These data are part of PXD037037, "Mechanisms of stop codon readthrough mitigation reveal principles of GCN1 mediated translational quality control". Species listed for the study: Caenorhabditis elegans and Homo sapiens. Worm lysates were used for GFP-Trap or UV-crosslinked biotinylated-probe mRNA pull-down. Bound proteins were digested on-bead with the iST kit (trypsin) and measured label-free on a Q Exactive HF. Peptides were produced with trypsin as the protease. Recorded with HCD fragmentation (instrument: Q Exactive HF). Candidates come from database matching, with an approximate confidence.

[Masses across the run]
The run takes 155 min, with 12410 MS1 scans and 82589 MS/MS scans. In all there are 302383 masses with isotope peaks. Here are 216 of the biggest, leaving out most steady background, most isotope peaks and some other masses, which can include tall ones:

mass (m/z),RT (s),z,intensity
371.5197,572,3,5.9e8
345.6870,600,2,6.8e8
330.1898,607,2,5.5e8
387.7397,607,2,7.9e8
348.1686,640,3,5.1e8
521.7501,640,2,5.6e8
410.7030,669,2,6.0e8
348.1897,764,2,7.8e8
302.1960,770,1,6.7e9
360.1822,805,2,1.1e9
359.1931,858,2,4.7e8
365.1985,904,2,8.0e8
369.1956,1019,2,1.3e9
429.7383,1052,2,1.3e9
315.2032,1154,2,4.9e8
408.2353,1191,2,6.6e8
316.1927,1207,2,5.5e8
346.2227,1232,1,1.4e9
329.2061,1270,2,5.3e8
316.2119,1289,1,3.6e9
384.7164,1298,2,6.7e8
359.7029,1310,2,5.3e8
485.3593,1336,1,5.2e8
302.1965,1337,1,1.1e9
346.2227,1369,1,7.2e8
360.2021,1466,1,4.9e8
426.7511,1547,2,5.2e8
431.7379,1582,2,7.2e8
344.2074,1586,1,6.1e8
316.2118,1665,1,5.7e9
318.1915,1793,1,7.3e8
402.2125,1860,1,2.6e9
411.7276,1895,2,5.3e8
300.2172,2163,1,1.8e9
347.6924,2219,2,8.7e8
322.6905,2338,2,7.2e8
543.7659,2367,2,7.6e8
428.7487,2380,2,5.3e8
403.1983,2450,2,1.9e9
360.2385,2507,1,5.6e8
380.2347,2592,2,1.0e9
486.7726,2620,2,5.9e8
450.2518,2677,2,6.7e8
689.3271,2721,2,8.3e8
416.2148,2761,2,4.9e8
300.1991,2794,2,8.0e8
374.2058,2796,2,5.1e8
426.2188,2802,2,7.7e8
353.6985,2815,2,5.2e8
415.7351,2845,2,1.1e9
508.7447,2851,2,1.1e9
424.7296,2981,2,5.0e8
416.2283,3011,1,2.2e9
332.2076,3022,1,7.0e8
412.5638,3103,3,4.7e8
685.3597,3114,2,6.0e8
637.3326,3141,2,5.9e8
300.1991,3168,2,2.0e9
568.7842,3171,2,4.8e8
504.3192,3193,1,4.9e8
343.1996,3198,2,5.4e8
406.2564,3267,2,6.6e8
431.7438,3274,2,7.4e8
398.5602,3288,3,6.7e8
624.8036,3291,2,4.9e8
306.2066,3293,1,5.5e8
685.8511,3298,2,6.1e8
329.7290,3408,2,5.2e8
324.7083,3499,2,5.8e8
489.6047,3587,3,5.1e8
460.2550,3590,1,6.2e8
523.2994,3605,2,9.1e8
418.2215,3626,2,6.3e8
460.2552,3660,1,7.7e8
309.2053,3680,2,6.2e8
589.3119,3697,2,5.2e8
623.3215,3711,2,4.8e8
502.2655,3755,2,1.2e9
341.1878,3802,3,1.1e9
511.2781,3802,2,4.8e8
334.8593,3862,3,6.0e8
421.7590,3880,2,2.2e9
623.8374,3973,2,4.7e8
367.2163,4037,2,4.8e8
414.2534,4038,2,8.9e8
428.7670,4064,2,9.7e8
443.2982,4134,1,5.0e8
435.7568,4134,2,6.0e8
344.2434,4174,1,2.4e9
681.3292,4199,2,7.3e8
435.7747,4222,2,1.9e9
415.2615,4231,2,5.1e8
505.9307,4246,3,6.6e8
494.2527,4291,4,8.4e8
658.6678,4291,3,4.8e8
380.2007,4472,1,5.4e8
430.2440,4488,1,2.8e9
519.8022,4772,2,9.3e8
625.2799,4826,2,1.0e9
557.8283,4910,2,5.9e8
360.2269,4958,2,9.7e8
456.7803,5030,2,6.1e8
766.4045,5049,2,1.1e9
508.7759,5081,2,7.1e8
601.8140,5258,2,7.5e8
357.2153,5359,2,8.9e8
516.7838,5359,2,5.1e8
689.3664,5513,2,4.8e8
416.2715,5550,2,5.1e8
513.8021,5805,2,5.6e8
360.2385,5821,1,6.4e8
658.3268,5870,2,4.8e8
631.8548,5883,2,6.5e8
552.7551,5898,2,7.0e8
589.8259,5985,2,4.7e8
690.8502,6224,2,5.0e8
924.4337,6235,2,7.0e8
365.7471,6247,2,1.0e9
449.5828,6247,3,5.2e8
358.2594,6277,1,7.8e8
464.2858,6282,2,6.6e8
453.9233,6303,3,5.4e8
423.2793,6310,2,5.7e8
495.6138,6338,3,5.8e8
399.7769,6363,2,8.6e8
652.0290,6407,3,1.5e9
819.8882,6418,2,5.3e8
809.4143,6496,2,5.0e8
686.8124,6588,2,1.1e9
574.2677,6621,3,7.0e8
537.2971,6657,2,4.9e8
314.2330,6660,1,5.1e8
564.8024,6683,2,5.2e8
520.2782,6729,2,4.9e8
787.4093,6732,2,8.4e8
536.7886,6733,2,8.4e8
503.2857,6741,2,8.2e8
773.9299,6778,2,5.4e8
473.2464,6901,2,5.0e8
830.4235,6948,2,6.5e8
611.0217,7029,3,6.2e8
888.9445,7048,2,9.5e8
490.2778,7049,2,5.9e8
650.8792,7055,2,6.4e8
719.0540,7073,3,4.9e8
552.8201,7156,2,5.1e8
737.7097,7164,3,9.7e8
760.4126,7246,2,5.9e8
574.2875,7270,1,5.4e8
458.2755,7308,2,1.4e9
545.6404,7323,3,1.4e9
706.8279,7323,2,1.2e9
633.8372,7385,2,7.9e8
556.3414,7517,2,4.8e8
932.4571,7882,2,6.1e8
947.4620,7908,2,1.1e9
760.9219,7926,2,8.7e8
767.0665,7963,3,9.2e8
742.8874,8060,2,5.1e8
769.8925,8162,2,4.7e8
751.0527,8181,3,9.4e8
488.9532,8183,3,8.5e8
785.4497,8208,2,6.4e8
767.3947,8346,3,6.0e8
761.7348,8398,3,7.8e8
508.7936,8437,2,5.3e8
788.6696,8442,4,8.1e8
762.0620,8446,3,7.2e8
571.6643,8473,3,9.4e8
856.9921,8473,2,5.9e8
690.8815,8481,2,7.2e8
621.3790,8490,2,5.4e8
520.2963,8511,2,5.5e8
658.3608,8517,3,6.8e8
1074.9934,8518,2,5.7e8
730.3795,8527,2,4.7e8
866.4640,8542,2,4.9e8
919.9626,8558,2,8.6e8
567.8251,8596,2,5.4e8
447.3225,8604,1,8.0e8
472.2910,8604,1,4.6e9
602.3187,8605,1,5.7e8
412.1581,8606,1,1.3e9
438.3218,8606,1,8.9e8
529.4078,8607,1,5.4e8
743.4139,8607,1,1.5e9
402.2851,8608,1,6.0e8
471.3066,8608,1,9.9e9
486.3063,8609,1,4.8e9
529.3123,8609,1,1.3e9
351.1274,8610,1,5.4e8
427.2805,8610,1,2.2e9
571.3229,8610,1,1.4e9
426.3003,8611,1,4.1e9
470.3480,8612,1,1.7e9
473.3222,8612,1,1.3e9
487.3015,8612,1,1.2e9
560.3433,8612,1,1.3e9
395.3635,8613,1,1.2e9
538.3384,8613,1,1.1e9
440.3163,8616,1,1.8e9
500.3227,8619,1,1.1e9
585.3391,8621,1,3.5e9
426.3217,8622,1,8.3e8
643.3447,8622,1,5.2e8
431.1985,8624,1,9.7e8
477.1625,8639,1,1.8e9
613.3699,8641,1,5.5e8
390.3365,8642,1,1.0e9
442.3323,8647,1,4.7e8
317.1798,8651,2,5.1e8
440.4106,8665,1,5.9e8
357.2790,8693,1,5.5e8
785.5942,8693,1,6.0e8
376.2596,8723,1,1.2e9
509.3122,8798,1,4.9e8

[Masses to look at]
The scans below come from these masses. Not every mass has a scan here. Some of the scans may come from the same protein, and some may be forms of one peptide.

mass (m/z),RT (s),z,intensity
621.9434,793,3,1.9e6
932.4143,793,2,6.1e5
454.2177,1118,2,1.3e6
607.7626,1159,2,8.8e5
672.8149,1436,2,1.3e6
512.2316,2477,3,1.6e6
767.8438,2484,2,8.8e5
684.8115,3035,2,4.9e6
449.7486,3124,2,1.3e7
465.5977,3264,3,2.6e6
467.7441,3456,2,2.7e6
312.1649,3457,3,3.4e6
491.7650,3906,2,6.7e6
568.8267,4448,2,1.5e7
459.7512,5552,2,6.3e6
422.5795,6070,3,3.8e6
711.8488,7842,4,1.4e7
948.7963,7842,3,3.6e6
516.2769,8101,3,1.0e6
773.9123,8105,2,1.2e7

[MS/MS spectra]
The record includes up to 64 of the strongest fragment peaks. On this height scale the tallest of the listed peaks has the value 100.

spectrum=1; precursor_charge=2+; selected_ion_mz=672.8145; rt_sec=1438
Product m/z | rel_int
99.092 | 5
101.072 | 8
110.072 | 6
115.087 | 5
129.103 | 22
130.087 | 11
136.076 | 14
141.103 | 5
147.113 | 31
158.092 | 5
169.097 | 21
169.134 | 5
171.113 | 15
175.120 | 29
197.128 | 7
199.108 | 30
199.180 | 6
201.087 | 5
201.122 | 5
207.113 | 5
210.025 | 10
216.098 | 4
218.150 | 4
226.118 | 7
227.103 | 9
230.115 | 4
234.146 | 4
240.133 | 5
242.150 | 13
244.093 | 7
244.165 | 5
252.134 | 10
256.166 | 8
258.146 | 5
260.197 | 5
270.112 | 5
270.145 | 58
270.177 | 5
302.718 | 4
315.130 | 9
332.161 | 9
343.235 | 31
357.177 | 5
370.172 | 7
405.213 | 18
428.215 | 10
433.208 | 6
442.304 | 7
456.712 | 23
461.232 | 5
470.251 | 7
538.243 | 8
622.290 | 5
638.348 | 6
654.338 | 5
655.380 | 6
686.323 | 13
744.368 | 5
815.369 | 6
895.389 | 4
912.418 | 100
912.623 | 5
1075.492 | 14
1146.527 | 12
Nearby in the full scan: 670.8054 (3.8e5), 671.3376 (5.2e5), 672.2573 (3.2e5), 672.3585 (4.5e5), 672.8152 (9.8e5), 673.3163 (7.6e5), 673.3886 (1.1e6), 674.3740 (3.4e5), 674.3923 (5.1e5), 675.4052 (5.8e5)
Proposed sequence: TPAYPESEHSAR (99%)
Source protein: Transcription elongation factor SPT5 (spt-5, Q21338)
Fragment matches: 175.12 is y1, 470.25 is y4, 686.32 is y6, 815.37 is y7, 912.42 is y8, 456.71 is y8 2+, 1075.49 is y9, 538.24 is y9 2+, 1146.53 is y10, 622.29 is y11 2+, 199.11 is b2, 270.15 is b3, 433.21 is b4, 158.09 is y1-NH3, 895.39 is y8-NH3, 252.13 is b3-H2O, 171.11 is a2, 242.15 is a3, 405.21 is a4, 141.10 is int(PA-CO), 169.10 is int(PA), 227.10 is int(PE), 332.16 is int(PAY), 110.07 is immonium H, 136.08 is immonium Y

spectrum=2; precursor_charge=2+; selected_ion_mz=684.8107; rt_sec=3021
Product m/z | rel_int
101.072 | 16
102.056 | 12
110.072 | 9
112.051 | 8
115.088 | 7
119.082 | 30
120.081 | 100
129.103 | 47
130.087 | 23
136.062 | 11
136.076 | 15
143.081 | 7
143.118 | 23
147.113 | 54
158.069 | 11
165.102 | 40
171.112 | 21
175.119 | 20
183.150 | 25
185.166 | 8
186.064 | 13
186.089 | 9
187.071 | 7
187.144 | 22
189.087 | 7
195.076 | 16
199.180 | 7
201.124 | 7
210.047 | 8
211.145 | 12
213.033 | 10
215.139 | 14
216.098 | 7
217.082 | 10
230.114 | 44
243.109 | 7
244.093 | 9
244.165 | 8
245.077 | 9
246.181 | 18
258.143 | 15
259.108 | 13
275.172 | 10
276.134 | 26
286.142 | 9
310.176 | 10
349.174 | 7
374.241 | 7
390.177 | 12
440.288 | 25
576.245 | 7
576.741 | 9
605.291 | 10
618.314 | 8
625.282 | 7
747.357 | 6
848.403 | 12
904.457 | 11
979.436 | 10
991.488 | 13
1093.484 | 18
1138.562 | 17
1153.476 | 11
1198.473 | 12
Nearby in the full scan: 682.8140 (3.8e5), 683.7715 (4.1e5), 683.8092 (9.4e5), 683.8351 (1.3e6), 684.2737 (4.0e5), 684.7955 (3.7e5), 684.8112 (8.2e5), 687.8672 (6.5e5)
Proposed sequence: FQNMTEDEVQK (99%)
Source protein: Transcription elongation factor SPT5 (spt-5, Q21338)
Fragment matches: 147.11 is y1, 275.17 is y2, 374.24 is y3, 618.31 is y5, 747.36 is y6, 848.40 is y7, 979.44 is y8, 1093.48 is y9, 276.13 is b2, 390.18 is b3, 129.10 is y1-H2O, 130.09 is y1-NH3, 258.14 is y2-NH3, 259.11 is b2-NH3, 101.07 is immonium Q, 102.06 is immonium E, 120.08 is immonium F

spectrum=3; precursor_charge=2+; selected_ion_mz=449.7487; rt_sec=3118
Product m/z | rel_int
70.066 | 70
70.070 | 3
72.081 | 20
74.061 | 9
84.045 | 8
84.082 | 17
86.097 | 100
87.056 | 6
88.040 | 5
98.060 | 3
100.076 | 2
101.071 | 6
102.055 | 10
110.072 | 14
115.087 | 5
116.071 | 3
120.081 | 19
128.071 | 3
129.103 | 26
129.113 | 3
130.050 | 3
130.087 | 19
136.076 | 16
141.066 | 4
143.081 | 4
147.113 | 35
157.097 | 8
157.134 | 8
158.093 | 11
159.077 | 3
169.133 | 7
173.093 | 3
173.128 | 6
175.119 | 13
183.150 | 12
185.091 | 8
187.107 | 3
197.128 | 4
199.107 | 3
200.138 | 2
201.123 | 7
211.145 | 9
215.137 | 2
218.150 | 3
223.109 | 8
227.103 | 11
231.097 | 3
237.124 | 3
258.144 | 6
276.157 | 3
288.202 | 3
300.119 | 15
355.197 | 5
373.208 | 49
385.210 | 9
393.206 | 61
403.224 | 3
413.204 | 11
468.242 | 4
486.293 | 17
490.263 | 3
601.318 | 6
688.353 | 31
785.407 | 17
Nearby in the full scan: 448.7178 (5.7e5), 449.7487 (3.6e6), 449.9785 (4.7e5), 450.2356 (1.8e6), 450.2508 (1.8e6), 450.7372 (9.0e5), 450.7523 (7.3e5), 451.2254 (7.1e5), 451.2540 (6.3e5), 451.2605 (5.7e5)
Proposed sequence: LPSDLPEK (99%)
Source protein: Major facilitator superfamily (MFS) profile domain-containing protein (CELE_Y82E9BR.16, Q9BKR9)
Fragment matches: 147.11 is y1, 276.16 is y2, 373.21 is y3, 486.29 is y4, 601.32 is y5, 688.35 is y6, 785.41 is y7, 393.21 is y7 2+, 211.15 is b2, 413.20 is b4, 129.10 is y1-H2O, 130.09 is y1-NH3, 258.14 is y2-H2O, 355.20 is y3-H2O, 183.15 is a2, 385.21 is a4, 157.10 is int(PS-CO), 185.09 is int(PS), 199.11 is int(PE-CO), 227.10 is int(PE), 300.12 is int(PSD), 70.07 is immonium P, 84.05 is immonium E-H2O, 84.08 is immonium K-NH3, 86.10 is immonium L/I, 88.04 is immonium D, 102.06 is immonium E

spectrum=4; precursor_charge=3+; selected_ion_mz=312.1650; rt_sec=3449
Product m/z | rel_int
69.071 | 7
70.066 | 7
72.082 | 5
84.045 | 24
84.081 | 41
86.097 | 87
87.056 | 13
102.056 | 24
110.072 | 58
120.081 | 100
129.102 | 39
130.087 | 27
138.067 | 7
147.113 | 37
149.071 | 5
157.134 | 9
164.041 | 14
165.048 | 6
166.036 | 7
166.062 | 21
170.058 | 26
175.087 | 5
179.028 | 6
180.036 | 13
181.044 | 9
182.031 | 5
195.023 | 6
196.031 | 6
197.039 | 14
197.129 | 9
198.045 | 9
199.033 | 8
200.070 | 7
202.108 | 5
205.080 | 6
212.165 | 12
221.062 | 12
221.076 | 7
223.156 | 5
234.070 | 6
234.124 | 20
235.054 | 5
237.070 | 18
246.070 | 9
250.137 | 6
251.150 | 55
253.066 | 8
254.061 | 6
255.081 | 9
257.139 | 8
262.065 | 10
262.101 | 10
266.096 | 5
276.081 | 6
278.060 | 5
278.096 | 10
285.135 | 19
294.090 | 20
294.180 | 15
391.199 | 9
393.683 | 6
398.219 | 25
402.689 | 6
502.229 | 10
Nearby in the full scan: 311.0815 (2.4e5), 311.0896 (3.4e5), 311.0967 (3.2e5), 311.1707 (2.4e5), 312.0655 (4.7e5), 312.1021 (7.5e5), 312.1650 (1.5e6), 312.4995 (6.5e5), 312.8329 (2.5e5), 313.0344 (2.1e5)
Proposed sequence: IHFENFK (95%)
Source protein: Galectin (lec-11, Q94215)
Fragment matches: 147.11 is y1, 294.18 is y2, 251.15 is b2, 398.22 is b3, 129.10 is y1-H2O, 130.09 is y1-NH3, 391.20 is y3-NH3, 402.69 is y6-NH3 2+, 223.16 is a2, 257.14 is int(HF-CO), 285.14 is int(HF), 84.05 is immonium E-H2O, 84.08 is immonium K-NH3, 86.10 is immonium L/I, 87.06 is immonium N, 102.06 is immonium E, 110.07 is immonium H, 120.08 is immonium F

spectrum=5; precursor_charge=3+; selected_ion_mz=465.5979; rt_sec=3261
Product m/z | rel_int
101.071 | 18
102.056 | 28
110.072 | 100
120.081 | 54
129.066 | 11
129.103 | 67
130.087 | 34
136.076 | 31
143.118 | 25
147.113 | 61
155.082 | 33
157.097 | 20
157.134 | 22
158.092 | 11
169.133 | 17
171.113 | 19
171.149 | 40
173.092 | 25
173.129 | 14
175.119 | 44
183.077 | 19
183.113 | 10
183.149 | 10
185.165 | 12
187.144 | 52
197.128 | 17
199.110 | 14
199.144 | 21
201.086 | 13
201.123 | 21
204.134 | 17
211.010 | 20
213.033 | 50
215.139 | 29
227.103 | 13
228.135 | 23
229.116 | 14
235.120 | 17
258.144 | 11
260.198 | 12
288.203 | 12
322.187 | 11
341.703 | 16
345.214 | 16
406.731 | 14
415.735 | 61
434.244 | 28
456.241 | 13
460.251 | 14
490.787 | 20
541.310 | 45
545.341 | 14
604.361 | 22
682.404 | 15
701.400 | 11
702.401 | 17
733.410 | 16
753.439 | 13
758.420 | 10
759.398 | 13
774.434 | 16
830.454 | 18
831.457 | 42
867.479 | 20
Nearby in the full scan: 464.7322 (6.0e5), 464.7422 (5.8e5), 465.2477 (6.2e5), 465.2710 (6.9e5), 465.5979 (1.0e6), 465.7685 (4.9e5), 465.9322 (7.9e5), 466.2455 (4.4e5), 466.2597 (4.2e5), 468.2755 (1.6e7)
Proposed sequence: EAITLNAHELRK (98%)
Source protein: Transcription elongation factor SPT5 (spt-5, Q21338)
Fragment matches: 147.11 is y1, 545.34 is y4, 682.40 is y5, 341.70 is y5 2+, 753.44 is y6, 867.48 is y7, 434.24 is y7 2+, 490.79 is y8 2+, 541.31 is y9 2+, 201.09 is b2, 129.10 is y1-H2O, 130.09 is y1-NH3, 183.08 is b2-H2O, 102.06 is a1, 173.09 is a2, 110.07 is immonium H

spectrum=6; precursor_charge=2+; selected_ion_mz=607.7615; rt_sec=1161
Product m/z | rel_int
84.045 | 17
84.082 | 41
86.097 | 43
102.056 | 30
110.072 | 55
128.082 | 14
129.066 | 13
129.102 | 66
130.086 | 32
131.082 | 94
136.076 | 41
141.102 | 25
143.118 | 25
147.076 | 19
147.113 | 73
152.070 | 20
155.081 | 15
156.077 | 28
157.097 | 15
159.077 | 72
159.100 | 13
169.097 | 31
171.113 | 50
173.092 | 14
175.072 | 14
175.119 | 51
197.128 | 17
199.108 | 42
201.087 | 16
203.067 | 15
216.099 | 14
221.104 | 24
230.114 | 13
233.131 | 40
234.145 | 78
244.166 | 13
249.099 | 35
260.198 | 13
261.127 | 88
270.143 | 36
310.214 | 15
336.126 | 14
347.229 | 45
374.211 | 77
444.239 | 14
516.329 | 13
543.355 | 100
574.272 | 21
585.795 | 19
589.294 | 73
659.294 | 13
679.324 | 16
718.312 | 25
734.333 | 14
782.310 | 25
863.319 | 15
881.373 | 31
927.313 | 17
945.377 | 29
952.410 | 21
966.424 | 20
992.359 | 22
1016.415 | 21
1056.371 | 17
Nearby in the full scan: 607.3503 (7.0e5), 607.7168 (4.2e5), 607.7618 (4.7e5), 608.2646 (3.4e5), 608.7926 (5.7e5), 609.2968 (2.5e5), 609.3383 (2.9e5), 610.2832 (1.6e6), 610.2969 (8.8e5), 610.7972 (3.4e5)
Proposed sequence: TPAYGSM[Oxidation]DNSR (90%)
Source protein: Transcription elongation factor SPT5 (spt-5, Q21338)
Fragment matches: 175.12 is y1, 782.31 is y7, 945.38 is y8, 1016.42 is y9, 199.11 is b2, 270.14 is b3, 718.31 is y7-CH4SO, 881.37 is y8-CH4SO, 952.41 is y9-CH4SO, 171.11 is a2, 136.08 is immonium Y

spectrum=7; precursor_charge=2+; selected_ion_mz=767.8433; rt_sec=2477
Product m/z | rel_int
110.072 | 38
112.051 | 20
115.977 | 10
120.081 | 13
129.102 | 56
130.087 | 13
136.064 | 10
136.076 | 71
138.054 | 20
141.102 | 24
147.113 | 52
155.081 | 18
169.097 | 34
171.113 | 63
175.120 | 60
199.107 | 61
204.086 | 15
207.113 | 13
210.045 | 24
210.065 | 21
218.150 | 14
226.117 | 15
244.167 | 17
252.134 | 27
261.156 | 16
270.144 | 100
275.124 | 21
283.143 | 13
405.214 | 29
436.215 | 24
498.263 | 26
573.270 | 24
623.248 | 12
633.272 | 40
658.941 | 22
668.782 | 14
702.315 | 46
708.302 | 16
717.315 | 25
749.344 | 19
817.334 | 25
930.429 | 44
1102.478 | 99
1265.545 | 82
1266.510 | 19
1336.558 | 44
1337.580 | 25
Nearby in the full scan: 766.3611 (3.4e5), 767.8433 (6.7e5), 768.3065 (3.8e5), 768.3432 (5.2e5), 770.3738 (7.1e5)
Proposed sequence: TPAYGDLDEHSSSR (99%)
Source protein: Transcription elongation factor SPT5 (spt-5, Q21338)
Fragment matches: 175.12 is y1, 436.22 is y4, 573.27 is y5, 702.32 is y6, 817.33 is y7, 930.43 is y8, 1102.48 is y10, 1265.55 is y11, 633.27 is y11 2+, 1336.56 is y12, 668.78 is y12 2+, 717.32 is y13 2+, 199.11 is b2, 270.14 is b3, 708.30 is y13-H2O 2+, 252.13 is b3-H2O, 171.11 is a2, 141.10 is int(PA-CO), 169.10 is int(PA), 110.07 is immonium H, 136.08 is immonium Y

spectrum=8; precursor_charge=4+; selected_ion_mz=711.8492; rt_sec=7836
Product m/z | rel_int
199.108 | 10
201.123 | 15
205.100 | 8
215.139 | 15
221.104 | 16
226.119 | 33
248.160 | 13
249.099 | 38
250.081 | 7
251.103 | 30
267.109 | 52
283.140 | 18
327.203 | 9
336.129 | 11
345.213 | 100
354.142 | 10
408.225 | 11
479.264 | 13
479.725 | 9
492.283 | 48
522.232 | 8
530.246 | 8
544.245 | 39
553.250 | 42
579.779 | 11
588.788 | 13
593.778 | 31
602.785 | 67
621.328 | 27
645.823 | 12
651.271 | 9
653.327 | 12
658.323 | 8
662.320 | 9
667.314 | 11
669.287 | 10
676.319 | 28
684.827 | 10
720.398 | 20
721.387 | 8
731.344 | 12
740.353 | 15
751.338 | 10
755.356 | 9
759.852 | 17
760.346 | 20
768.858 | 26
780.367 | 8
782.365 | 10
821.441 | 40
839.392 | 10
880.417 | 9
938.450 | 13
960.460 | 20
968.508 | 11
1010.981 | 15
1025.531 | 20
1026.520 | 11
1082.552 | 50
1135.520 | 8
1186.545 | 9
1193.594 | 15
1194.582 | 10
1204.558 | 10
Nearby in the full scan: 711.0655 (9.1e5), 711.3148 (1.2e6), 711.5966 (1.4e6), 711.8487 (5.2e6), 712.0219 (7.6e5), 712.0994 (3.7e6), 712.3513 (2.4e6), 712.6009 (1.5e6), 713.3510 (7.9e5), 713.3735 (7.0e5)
Proposed sequence: EHSSVEIHGEVFQGPQGGFTVEFPTK with an M+1 precursor (99%)
Source protein: Galectin (lec-11, Q94215)
Fragment matches: 248.16 is y2, 345.21 is y3, 492.28 is y4, 621.33 is y5, 720.40 is y6, 821.44 is y7, 968.51 is y8, 1025.53 is y9, 1082.55 is y10, 267.11 is b2, 354.14 is b3, 669.29 is b6, 782.37 is b7, 553.25 is b10 2+, 1204.56 is b11, 602.79 is b11 2+, 676.32 is b12 2+, 740.35 is b13 2+, 768.86 is b14 2+, 327.20 is y3-H2O, 1193.59 is y11-NH3, 645.82 is y12-NH3 2+, 249.10 is b2-H2O, 336.13 is b3-H2O, 522.23 is b5-H2O, 651.27 is b6-H2O, 479.73 is b9-H2O 2+, 544.25 is b10-H2O 2+, 1186.55 is b11-H2O, 593.78 is b11-H2O 2+, 667.31 is b12-H2O 2+, 731.34 is b13-H2O 2+, 759.85 is b14-H2O 2+, 760.35 is b14-NH3 2+, 199.11 is int(PT), 201.12 is int(TV), 226.12 is int(PQ), 283.14 is int(QGP), 479.26 is int(VEIH)

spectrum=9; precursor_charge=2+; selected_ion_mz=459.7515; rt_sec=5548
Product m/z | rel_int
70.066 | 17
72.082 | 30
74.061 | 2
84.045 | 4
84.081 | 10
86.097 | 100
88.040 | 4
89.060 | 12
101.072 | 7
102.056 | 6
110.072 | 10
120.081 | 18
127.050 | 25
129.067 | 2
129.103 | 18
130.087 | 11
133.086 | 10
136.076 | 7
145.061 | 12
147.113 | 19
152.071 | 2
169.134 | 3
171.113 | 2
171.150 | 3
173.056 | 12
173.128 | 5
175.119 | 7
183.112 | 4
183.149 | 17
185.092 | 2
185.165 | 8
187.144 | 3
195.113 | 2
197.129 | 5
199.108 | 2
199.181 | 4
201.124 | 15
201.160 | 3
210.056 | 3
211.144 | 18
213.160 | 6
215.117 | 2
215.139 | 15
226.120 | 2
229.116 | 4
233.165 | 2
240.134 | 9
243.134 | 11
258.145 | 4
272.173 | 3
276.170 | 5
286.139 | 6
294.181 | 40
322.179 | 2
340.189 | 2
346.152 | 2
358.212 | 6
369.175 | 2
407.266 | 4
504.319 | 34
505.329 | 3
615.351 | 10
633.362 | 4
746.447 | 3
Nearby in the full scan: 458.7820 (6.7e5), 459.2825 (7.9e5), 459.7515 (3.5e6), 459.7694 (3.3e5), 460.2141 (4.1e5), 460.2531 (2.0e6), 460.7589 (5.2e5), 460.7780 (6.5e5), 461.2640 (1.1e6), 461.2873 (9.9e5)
Proposed sequence: GDLEPIFK (99%)
Source protein: Piwi domain-containing protein (ppw-1, Q86NJ8)
Fragment matches: 147.11 is y1, 294.18 is y2, 407.27 is y3, 504.32 is y4, 633.36 is y5, 746.45 is y6, 173.06 is b2, 286.14 is b3, 129.10 is y1-H2O, 130.09 is y1-NH3, 276.17 is y2-H2O, 615.35 is y5-H2O, 145.06 is a2, 258.15 is a3, 183.15 is int(PI-CO), 201.12 is int(DL-CO), 211.14 is int(PI), 215.14 is int(LE-CO), 229.12 is int(DL), 243.13 is int(LE), 322.18 is int(LEP-H2O), 340.19 is int(LEP), 358.21 is int(PIF), 70.07 is immonium P, 84.05 is immonium E-H2O, 84.08 is immonium K-NH3, 86.10 is immonium L/I, 88.04 is immonium D, 102.06 is immonium E, 120.08 is immonium F

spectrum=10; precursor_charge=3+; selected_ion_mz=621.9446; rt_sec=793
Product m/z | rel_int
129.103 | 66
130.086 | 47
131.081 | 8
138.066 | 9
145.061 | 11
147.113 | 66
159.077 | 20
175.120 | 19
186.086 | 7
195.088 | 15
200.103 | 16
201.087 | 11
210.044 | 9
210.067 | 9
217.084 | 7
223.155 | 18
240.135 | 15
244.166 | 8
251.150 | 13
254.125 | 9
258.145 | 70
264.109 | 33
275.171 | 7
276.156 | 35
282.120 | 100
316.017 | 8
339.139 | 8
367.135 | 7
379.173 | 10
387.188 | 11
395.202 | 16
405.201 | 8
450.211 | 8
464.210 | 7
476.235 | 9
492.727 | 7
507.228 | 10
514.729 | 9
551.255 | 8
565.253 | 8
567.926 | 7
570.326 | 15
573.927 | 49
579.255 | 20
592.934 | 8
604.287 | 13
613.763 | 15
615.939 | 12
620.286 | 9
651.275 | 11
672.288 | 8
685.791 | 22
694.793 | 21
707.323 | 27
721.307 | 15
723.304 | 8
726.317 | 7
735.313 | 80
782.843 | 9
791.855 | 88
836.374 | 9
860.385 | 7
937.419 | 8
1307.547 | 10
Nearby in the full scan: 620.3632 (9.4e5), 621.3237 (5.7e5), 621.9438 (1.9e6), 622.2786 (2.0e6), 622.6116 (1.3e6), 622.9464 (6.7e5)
Proposed sequence: SGHISREC[Carbamidomethyl]TESGSAEEK (99%)
Source protein: CCHC-type domain-containing protein (CELE_K08D12.3, Q966I7)
Fragment matches: 147.11 is y1, 276.16 is y2, 405.20 is y3, 476.24 is y4, 620.29 is y6, 707.32 is y7, 836.37 is y8, 937.42 is y9, 735.31 is y13 2+, 791.86 is y14 2+, 860.39 is y15 2+, 573.93 is y15 3+, 592.93 is y16 3+, 145.06 is b2, 282.12 is b3, 395.20 is b4, 464.21 is b8 2+, 514.73 is b9 2+, 579.26 is b10 2+, 651.28 is b12 2+, 694.79 is b13 2+, 129.10 is y1-H2O, 130.09 is y1-NH3, 258.15 is y2-H2O, 387.19 is y3-H2O, 726.32 is y13-H2O 2+, 782.84 is y14-H2O 2+, 264.11 is b3-H2O, 613.76 is b11-H2O 2+, 685.79 is b13-H2O 2+, 721.31 is b14-H2O 2+, 254.13 is a3, 615.94 is precursor-H2O 3+, 131.08 is int(SA-CO), 159.08 is int(SA), 195.09 is int(GH), 201.09 is int(AE), 217.08 is int(ES), 223.16 is int(HI-CO), 251.15 is int(HI)

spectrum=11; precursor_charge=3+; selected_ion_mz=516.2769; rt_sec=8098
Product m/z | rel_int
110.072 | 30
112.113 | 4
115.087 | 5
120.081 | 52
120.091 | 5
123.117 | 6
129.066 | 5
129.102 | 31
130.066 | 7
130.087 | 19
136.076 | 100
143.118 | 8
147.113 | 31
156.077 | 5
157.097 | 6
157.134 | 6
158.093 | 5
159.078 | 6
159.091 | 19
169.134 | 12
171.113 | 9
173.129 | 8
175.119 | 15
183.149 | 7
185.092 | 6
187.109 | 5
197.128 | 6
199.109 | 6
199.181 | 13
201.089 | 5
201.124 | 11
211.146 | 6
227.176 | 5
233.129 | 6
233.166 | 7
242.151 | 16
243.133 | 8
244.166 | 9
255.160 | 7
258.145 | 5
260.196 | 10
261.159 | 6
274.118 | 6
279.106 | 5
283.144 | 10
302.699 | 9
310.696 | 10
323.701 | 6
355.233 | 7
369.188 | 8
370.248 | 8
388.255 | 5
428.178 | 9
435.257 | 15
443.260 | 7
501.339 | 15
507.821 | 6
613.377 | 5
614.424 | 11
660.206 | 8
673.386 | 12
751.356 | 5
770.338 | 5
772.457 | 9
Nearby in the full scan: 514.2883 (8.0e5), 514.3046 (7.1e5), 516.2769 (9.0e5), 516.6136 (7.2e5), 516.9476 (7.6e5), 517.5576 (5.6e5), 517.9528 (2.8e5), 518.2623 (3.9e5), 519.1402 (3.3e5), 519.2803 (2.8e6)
Proposed sequence: SPNELNDYLIQLK (99%)
Source protein: PhosphoLipase A2 Group (plag-15, Q21515)
Fragment matches: 147.11 is y1, 260.20 is y2, 388.26 is y3, 501.34 is y4, 614.42 is y5, 185.09 is b2, 428.18 is b4, 770.34 is b7, 129.10 is y1-H2O, 130.09 is y1-NH3, 370.25 is y3-H2O, 157.10 is a2, 355.23 is int(LIQ), 136.08 is immonium Y

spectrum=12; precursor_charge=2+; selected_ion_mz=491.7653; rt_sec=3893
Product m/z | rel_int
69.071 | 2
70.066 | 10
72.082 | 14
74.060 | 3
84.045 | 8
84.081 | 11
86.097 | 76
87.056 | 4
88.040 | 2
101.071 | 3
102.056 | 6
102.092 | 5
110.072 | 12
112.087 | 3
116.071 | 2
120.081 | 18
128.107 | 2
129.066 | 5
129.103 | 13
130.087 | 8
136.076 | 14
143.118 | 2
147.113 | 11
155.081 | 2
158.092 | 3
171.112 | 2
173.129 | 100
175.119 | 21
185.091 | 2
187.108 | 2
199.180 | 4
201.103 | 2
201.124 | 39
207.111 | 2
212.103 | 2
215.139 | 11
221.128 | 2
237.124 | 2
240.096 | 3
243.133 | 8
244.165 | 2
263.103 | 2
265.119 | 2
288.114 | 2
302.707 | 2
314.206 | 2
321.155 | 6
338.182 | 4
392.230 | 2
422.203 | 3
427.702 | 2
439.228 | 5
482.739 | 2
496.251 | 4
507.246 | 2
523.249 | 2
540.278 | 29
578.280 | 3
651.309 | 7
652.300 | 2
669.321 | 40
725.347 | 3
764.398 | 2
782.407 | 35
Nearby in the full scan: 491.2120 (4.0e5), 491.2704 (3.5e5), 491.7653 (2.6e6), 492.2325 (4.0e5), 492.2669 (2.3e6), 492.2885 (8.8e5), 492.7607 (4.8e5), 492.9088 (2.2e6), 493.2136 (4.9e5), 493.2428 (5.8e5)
Proposed sequence: SLIETTYR (99%)
Source protein: PhosphoLipase A2 Group (plag-15, Q21515)
Fragment matches: 175.12 is y1, 338.18 is y2, 439.23 is y3, 540.28 is y4, 669.32 is y5, 782.41 is y6, 201.12 is b2, 314.21 is b3, 158.09 is y1-NH3, 321.16 is y2-NH3, 422.20 is y3-NH3, 523.25 is y4-NH3, 651.31 is y5-H2O, 652.30 is y5-NH3, 764.40 is y6-H2O, 173.13 is a2, 215.14 is int(IE-CO), 237.12 is int(TY-CO), 243.13 is int(IE), 265.12 is int(TY), 74.06 is immonium T, 84.05 is immonium E-H2O, 86.10 is immonium L/I, 102.06 is immonium E, 112.09 is immonium R-NH3, 136.08 is immonium Y

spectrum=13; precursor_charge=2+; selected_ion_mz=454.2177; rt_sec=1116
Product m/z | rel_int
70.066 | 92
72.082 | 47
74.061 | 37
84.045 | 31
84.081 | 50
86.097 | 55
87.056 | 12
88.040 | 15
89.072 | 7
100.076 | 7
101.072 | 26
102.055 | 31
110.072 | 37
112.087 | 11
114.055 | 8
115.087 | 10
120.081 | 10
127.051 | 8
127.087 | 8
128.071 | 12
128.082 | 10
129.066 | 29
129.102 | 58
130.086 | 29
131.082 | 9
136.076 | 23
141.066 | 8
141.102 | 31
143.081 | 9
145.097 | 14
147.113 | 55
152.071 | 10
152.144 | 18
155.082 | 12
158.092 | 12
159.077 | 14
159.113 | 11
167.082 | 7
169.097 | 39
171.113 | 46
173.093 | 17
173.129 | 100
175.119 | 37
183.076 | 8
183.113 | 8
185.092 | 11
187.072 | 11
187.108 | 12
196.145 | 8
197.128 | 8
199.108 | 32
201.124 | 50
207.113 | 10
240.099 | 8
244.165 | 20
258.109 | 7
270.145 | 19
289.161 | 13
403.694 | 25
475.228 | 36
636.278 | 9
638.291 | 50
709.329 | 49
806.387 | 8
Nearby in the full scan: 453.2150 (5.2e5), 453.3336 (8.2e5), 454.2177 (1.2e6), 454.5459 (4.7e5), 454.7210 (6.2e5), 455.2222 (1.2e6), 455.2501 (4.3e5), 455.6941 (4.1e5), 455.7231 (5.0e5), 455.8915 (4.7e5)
Proposed sequence: TPAYGEGGR (99%)
Source protein: Transcription elongation factor SPT5 (spt-5, Q21338)
Fragment matches: 175.12 is y1, 289.16 is y3, 475.23 is y5, 638.29 is y6, 709.33 is y7, 806.39 is y8, 403.69 is y8 2+, 199.11 is b2, 270.15 is b3, 158.09 is y1-NH3, 74.06 is a1, 171.11 is a2, 70.07 is immonium P, 84.05 is immonium E-H2O, 102.06 is immonium E, 112.09 is immonium R-NH3, 136.08 is immonium Y

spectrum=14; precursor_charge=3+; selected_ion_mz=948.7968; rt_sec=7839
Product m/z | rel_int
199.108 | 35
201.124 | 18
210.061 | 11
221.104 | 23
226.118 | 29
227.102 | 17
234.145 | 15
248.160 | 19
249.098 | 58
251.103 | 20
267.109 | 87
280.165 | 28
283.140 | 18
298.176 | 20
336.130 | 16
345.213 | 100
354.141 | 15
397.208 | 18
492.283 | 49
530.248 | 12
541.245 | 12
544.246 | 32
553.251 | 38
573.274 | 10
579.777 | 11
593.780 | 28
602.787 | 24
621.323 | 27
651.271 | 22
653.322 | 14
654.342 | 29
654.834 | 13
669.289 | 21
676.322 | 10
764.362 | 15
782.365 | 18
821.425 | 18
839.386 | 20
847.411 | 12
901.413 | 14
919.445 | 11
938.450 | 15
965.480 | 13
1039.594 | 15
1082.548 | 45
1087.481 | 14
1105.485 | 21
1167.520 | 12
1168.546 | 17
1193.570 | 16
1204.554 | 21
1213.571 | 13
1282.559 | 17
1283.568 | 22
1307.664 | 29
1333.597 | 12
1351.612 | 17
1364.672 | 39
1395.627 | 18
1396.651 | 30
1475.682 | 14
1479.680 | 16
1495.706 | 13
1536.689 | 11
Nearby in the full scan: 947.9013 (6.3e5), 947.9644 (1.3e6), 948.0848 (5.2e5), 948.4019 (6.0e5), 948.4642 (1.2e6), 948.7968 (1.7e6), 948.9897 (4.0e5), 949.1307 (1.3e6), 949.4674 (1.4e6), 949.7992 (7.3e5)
Proposed sequence: EHSSVEIHGEVFQGPQGGFTVEFPTK with an M+1 precursor (99%)
Source protein: Galectin (lec-11, Q94215)
Fragment matches: 248.16 is y2, 345.21 is y3, 492.28 is y4, 621.32 is y5, 821.43 is y7, 1082.55 is y10, 1307.66 is y12, 654.34 is y12 2+, 1364.67 is y13, 267.11 is b2, 354.14 is b3, 669.29 is b6, 782.37 is b7, 1105.49 is b10, 553.25 is b10 2+, 1204.55 is b11, 602.79 is b11 2+, 1351.61 is b12, 676.32 is b12 2+, 1479.68 is b13, 1536.69 is b14, 938.45 is b18 2+, 1193.57 is y11-NH3, 249.10 is b2-H2O, 336.13 is b3-H2O, 651.27 is b6-H2O, 764.36 is b7-H2O, 901.41 is b8-H2O, 1087.48 is b10-H2O, 544.25 is b10-H2O 2+, 593.78 is b11-H2O 2+, 1333.60 is b12-H2O, 1167.52 is b22-H2O 2+, 199.11 is int(PT), 201.12 is int(TV), 226.12 is int(PQ), 283.14 is int(QGP)

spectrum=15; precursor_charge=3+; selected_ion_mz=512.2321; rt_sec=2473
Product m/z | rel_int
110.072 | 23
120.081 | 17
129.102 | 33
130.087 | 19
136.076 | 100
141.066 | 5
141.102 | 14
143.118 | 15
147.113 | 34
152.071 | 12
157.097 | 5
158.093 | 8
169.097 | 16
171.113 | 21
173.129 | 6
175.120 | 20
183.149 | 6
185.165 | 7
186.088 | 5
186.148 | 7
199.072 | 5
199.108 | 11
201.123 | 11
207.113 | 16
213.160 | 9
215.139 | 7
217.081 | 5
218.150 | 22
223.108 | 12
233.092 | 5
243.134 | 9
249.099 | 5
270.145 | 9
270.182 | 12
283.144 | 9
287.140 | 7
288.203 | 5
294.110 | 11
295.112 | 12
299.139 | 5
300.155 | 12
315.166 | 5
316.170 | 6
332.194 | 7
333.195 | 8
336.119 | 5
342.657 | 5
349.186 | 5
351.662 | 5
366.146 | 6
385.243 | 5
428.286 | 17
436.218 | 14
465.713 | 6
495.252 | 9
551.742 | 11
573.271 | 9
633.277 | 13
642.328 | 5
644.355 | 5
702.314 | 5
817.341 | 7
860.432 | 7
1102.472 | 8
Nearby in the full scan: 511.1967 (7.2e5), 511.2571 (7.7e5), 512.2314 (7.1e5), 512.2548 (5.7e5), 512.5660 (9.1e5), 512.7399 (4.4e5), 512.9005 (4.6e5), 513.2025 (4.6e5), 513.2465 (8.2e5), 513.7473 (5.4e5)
The same neutral mass as scan 7, at another charge and at about the same time. Recurring here: that scan's b3, y1, y4, y5, y6, y7, y10 and y11 2+.
Proposed sequence: TPAYGDLDEHSSSR (99%)
Source protein: Transcription elongation factor SPT5 (spt-5, Q21338)
Fragment matches: 175.12 is y1, 349.19 is y3, 436.22 is y4, 573.27 is y5, 287.14 is y5 2+, 702.31 is y6, 351.66 is y6 2+, 817.34 is y7, 465.71 is y8 2+, 1102.47 is y10, 551.74 is y10 2+, 633.28 is y11 2+, 199.11 is b2, 270.15 is b3, 158.09 is y1-NH3, 342.66 is y6-H2O 2+, 171.11 is a2, 336.12 is int(YGD), 110.07 is immonium H, 136.08 is immonium Y

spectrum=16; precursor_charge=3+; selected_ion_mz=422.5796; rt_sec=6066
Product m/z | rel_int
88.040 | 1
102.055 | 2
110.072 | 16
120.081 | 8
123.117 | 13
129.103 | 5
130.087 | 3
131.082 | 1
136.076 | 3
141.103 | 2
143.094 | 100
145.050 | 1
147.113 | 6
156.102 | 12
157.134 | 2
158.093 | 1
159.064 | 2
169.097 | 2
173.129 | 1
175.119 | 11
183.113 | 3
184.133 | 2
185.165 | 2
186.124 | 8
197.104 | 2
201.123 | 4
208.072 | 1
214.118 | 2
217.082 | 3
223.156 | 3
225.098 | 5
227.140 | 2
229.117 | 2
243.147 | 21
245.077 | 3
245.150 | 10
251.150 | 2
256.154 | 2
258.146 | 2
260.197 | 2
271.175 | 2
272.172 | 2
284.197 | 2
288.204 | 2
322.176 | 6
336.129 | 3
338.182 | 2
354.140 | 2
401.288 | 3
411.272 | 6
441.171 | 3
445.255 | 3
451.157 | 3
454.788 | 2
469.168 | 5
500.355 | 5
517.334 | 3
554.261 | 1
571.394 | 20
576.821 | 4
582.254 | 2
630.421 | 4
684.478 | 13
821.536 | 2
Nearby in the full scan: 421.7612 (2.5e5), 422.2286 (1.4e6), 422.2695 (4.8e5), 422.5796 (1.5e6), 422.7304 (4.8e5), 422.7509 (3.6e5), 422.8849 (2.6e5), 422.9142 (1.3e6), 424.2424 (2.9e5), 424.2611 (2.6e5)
Proposed sequence: LDESHIAVILR (99%)
Source protein: Germinal center kinase 1 (gck-1, H2L099)
Fragment matches: 175.12 is y1, 288.20 is y2, 401.29 is y3, 500.36 is y4, 571.39 is y5, 684.48 is y6, 821.54 is y7, 411.27 is y7 2+, 454.79 is y8 2+, 576.82 is y10 2+, 229.12 is b2, 582.25 is b5, 158.09 is y1-NH3, 271.18 is y2-NH3, 201.12 is a2, 554.26 is a5, 284.20 is int(IAV), 336.13 is int(ESH-H2O), 338.18 is int(SHI), 354.14 is int(ESH), 469.17 is int(DESH), 88.04 is immonium D, 102.06 is immonium E, 110.07 is immonium H

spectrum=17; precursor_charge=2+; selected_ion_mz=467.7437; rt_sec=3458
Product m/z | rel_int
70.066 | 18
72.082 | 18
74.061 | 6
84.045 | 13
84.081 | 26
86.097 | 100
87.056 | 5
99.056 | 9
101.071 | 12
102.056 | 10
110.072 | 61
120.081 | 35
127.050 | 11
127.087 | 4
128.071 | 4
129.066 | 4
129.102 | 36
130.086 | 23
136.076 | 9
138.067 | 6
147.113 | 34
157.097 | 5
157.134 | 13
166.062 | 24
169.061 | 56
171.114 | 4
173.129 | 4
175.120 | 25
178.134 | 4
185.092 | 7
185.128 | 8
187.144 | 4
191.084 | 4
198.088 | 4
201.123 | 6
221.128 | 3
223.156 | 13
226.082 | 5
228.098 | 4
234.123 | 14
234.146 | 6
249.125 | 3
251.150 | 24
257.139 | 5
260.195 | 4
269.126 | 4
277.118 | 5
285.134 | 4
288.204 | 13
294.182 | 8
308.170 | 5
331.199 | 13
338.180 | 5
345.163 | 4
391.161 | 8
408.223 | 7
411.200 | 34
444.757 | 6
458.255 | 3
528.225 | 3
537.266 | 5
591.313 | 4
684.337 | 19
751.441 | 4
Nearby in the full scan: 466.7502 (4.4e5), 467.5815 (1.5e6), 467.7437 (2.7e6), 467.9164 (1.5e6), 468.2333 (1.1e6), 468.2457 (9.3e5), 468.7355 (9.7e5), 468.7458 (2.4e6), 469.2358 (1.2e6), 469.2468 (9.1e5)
Same neutral mass as scan 4, at another charge and at about the same time. Recurring here: that scan's b2, y1 and y2.
Proposed sequence: IHFENFK (99%)
Source protein: Galectin (lec-11, Q94215)
Fragment matches: 147.11 is y1, 294.18 is y2, 408.22 is y3, 537.27 is y4, 684.34 is y5, 411.20 is y6 2+, 251.15 is b2, 129.10 is y1-H2O, 130.09 is y1-NH3, 223.16 is a2, 249.13 is int(FE-CO), 257.14 is int(HF-CO), 277.12 is int(FE), 285.13 is int(HF), 391.16 is int(FEN), 84.05 is immonium E-H2O, 84.08 is immonium K-NH3, 86.10 is immonium L/I, 87.06 is immonium N, 102.06 is immonium E, 110.07 is immonium H, 120.08 is immonium F

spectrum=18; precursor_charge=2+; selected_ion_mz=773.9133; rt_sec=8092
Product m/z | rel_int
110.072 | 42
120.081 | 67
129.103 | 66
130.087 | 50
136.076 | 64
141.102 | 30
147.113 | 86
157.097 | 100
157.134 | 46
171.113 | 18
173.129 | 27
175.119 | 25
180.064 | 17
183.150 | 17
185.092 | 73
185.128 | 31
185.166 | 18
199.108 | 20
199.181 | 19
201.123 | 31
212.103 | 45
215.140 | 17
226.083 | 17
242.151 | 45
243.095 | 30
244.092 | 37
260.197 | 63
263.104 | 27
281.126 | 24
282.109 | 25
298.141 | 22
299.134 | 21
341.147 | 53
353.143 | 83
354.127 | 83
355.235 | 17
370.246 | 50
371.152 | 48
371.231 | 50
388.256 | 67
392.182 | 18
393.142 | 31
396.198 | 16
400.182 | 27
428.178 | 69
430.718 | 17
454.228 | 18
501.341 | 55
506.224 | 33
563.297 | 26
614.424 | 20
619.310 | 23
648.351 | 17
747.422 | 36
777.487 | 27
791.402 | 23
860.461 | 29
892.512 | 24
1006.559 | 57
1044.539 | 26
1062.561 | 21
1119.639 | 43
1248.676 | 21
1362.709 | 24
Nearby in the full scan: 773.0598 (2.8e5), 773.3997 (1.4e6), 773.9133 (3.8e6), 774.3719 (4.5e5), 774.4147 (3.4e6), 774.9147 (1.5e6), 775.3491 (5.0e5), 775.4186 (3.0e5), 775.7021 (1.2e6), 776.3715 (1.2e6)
Same neutral mass as scan 11, at another charge and at about the same time. Shared peaks include that scan's b2, b4, y1, y2, y3, y4 and y5.
Proposed sequence: SPNELNDYLIQLK (99%)
Source protein: PhosphoLipase A2 Group (plag-15, Q21515)
Fragment matches: 147.11 is y1, 260.20 is y2, 388.26 is y3, 501.34 is y4, 614.42 is y5, 777.49 is y6, 892.51 is y7, 1006.56 is y8, 1119.64 is y9, 1248.68 is y10, 185.09 is b2, 299.13 is b3, 428.18 is b4, 129.10 is y1-H2O, 130.09 is y1-NH3, 370.25 is y3-H2O, 371.23 is y3-NH3, 281.13 is b3-H2O, 282.11 is b3-NH3, 157.10 is a2, 400.18 is a4, 212.10 is int(PN), 226.08 is int(NE-H2O), 242.15 is int(IQ), 244.09 is int(NE), 341.15 is int(PNE), 355.24 is int(LIQ), 392.18 is int(DYL), 393.14 is int(NDY), 454.23 is int(PNEL), 506.22 is int(LNDY), 136.08 is immonium Y

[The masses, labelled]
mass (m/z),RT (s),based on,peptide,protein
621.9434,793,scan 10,SGHISREC[Carbamidomethyl]TESGSAEEK,CCHC-type domain-containing protein (Q966I7)
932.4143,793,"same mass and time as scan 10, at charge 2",SGHISREC[Carbamidomethyl]TESGSAEEK,CCHC-type domain-containing protein (Q966I7)
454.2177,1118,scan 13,TPAYGEGGR,spt-5
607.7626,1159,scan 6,TPAYGSM[Oxidation]DNSR,spt-5
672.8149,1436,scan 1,TPAYPESEHSAR,spt-5
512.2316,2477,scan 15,TPAYGDLDEHSSSR,spt-5
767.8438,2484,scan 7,TPAYGDLDEHSSSR,spt-5
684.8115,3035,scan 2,FQNMTEDEVQK,spt-5
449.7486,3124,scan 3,LPSDLPEK,Major facilitator superfamily (MFS) profile domain-containing protein (Q9BKR9)
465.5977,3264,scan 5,EAITLNAHELRK,spt-5
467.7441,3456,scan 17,IHFENFK,lec-11
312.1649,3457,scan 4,IHFENFK,lec-11
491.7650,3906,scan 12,SLIETTYR,plag-15
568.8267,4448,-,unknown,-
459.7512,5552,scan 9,GDLEPIFK,ppw-1
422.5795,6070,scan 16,LDESHIAVILR,gck-1
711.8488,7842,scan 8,EHSSVEIHGEVFQGPQGGFTVEFPTK with an M+1 precursor,lec-11
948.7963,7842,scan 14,EHSSVEIHGEVFQGPQGGFTVEFPTK with an M+1 precursor,lec-11
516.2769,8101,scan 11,SPNELNDYLIQLK,plag-15
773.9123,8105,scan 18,SPNELNDYLIQLK,plag-15

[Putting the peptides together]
- Scans 1, 2, 5, 6, 7, 13 and 15: 6 peptides of Transcription elongation factor SPT5 (spt-5, Q21338). These scans cover residues 136-146, 460-471, 837-845, 853-866, 899-909 and 938-949 of its 1208 residues.
- Scans 4, 8, 14 and 17: 2 peptides of Galectin (lec-11, Q94215). These scans cover residues 22-47 and 138-144 of its 232 residues.
- Scans 11, 12 and 18: 2 peptides of PhosphoLipase A2 Group (plag-15, Q21515). These scans cover residues 163-183 of its 417 residues.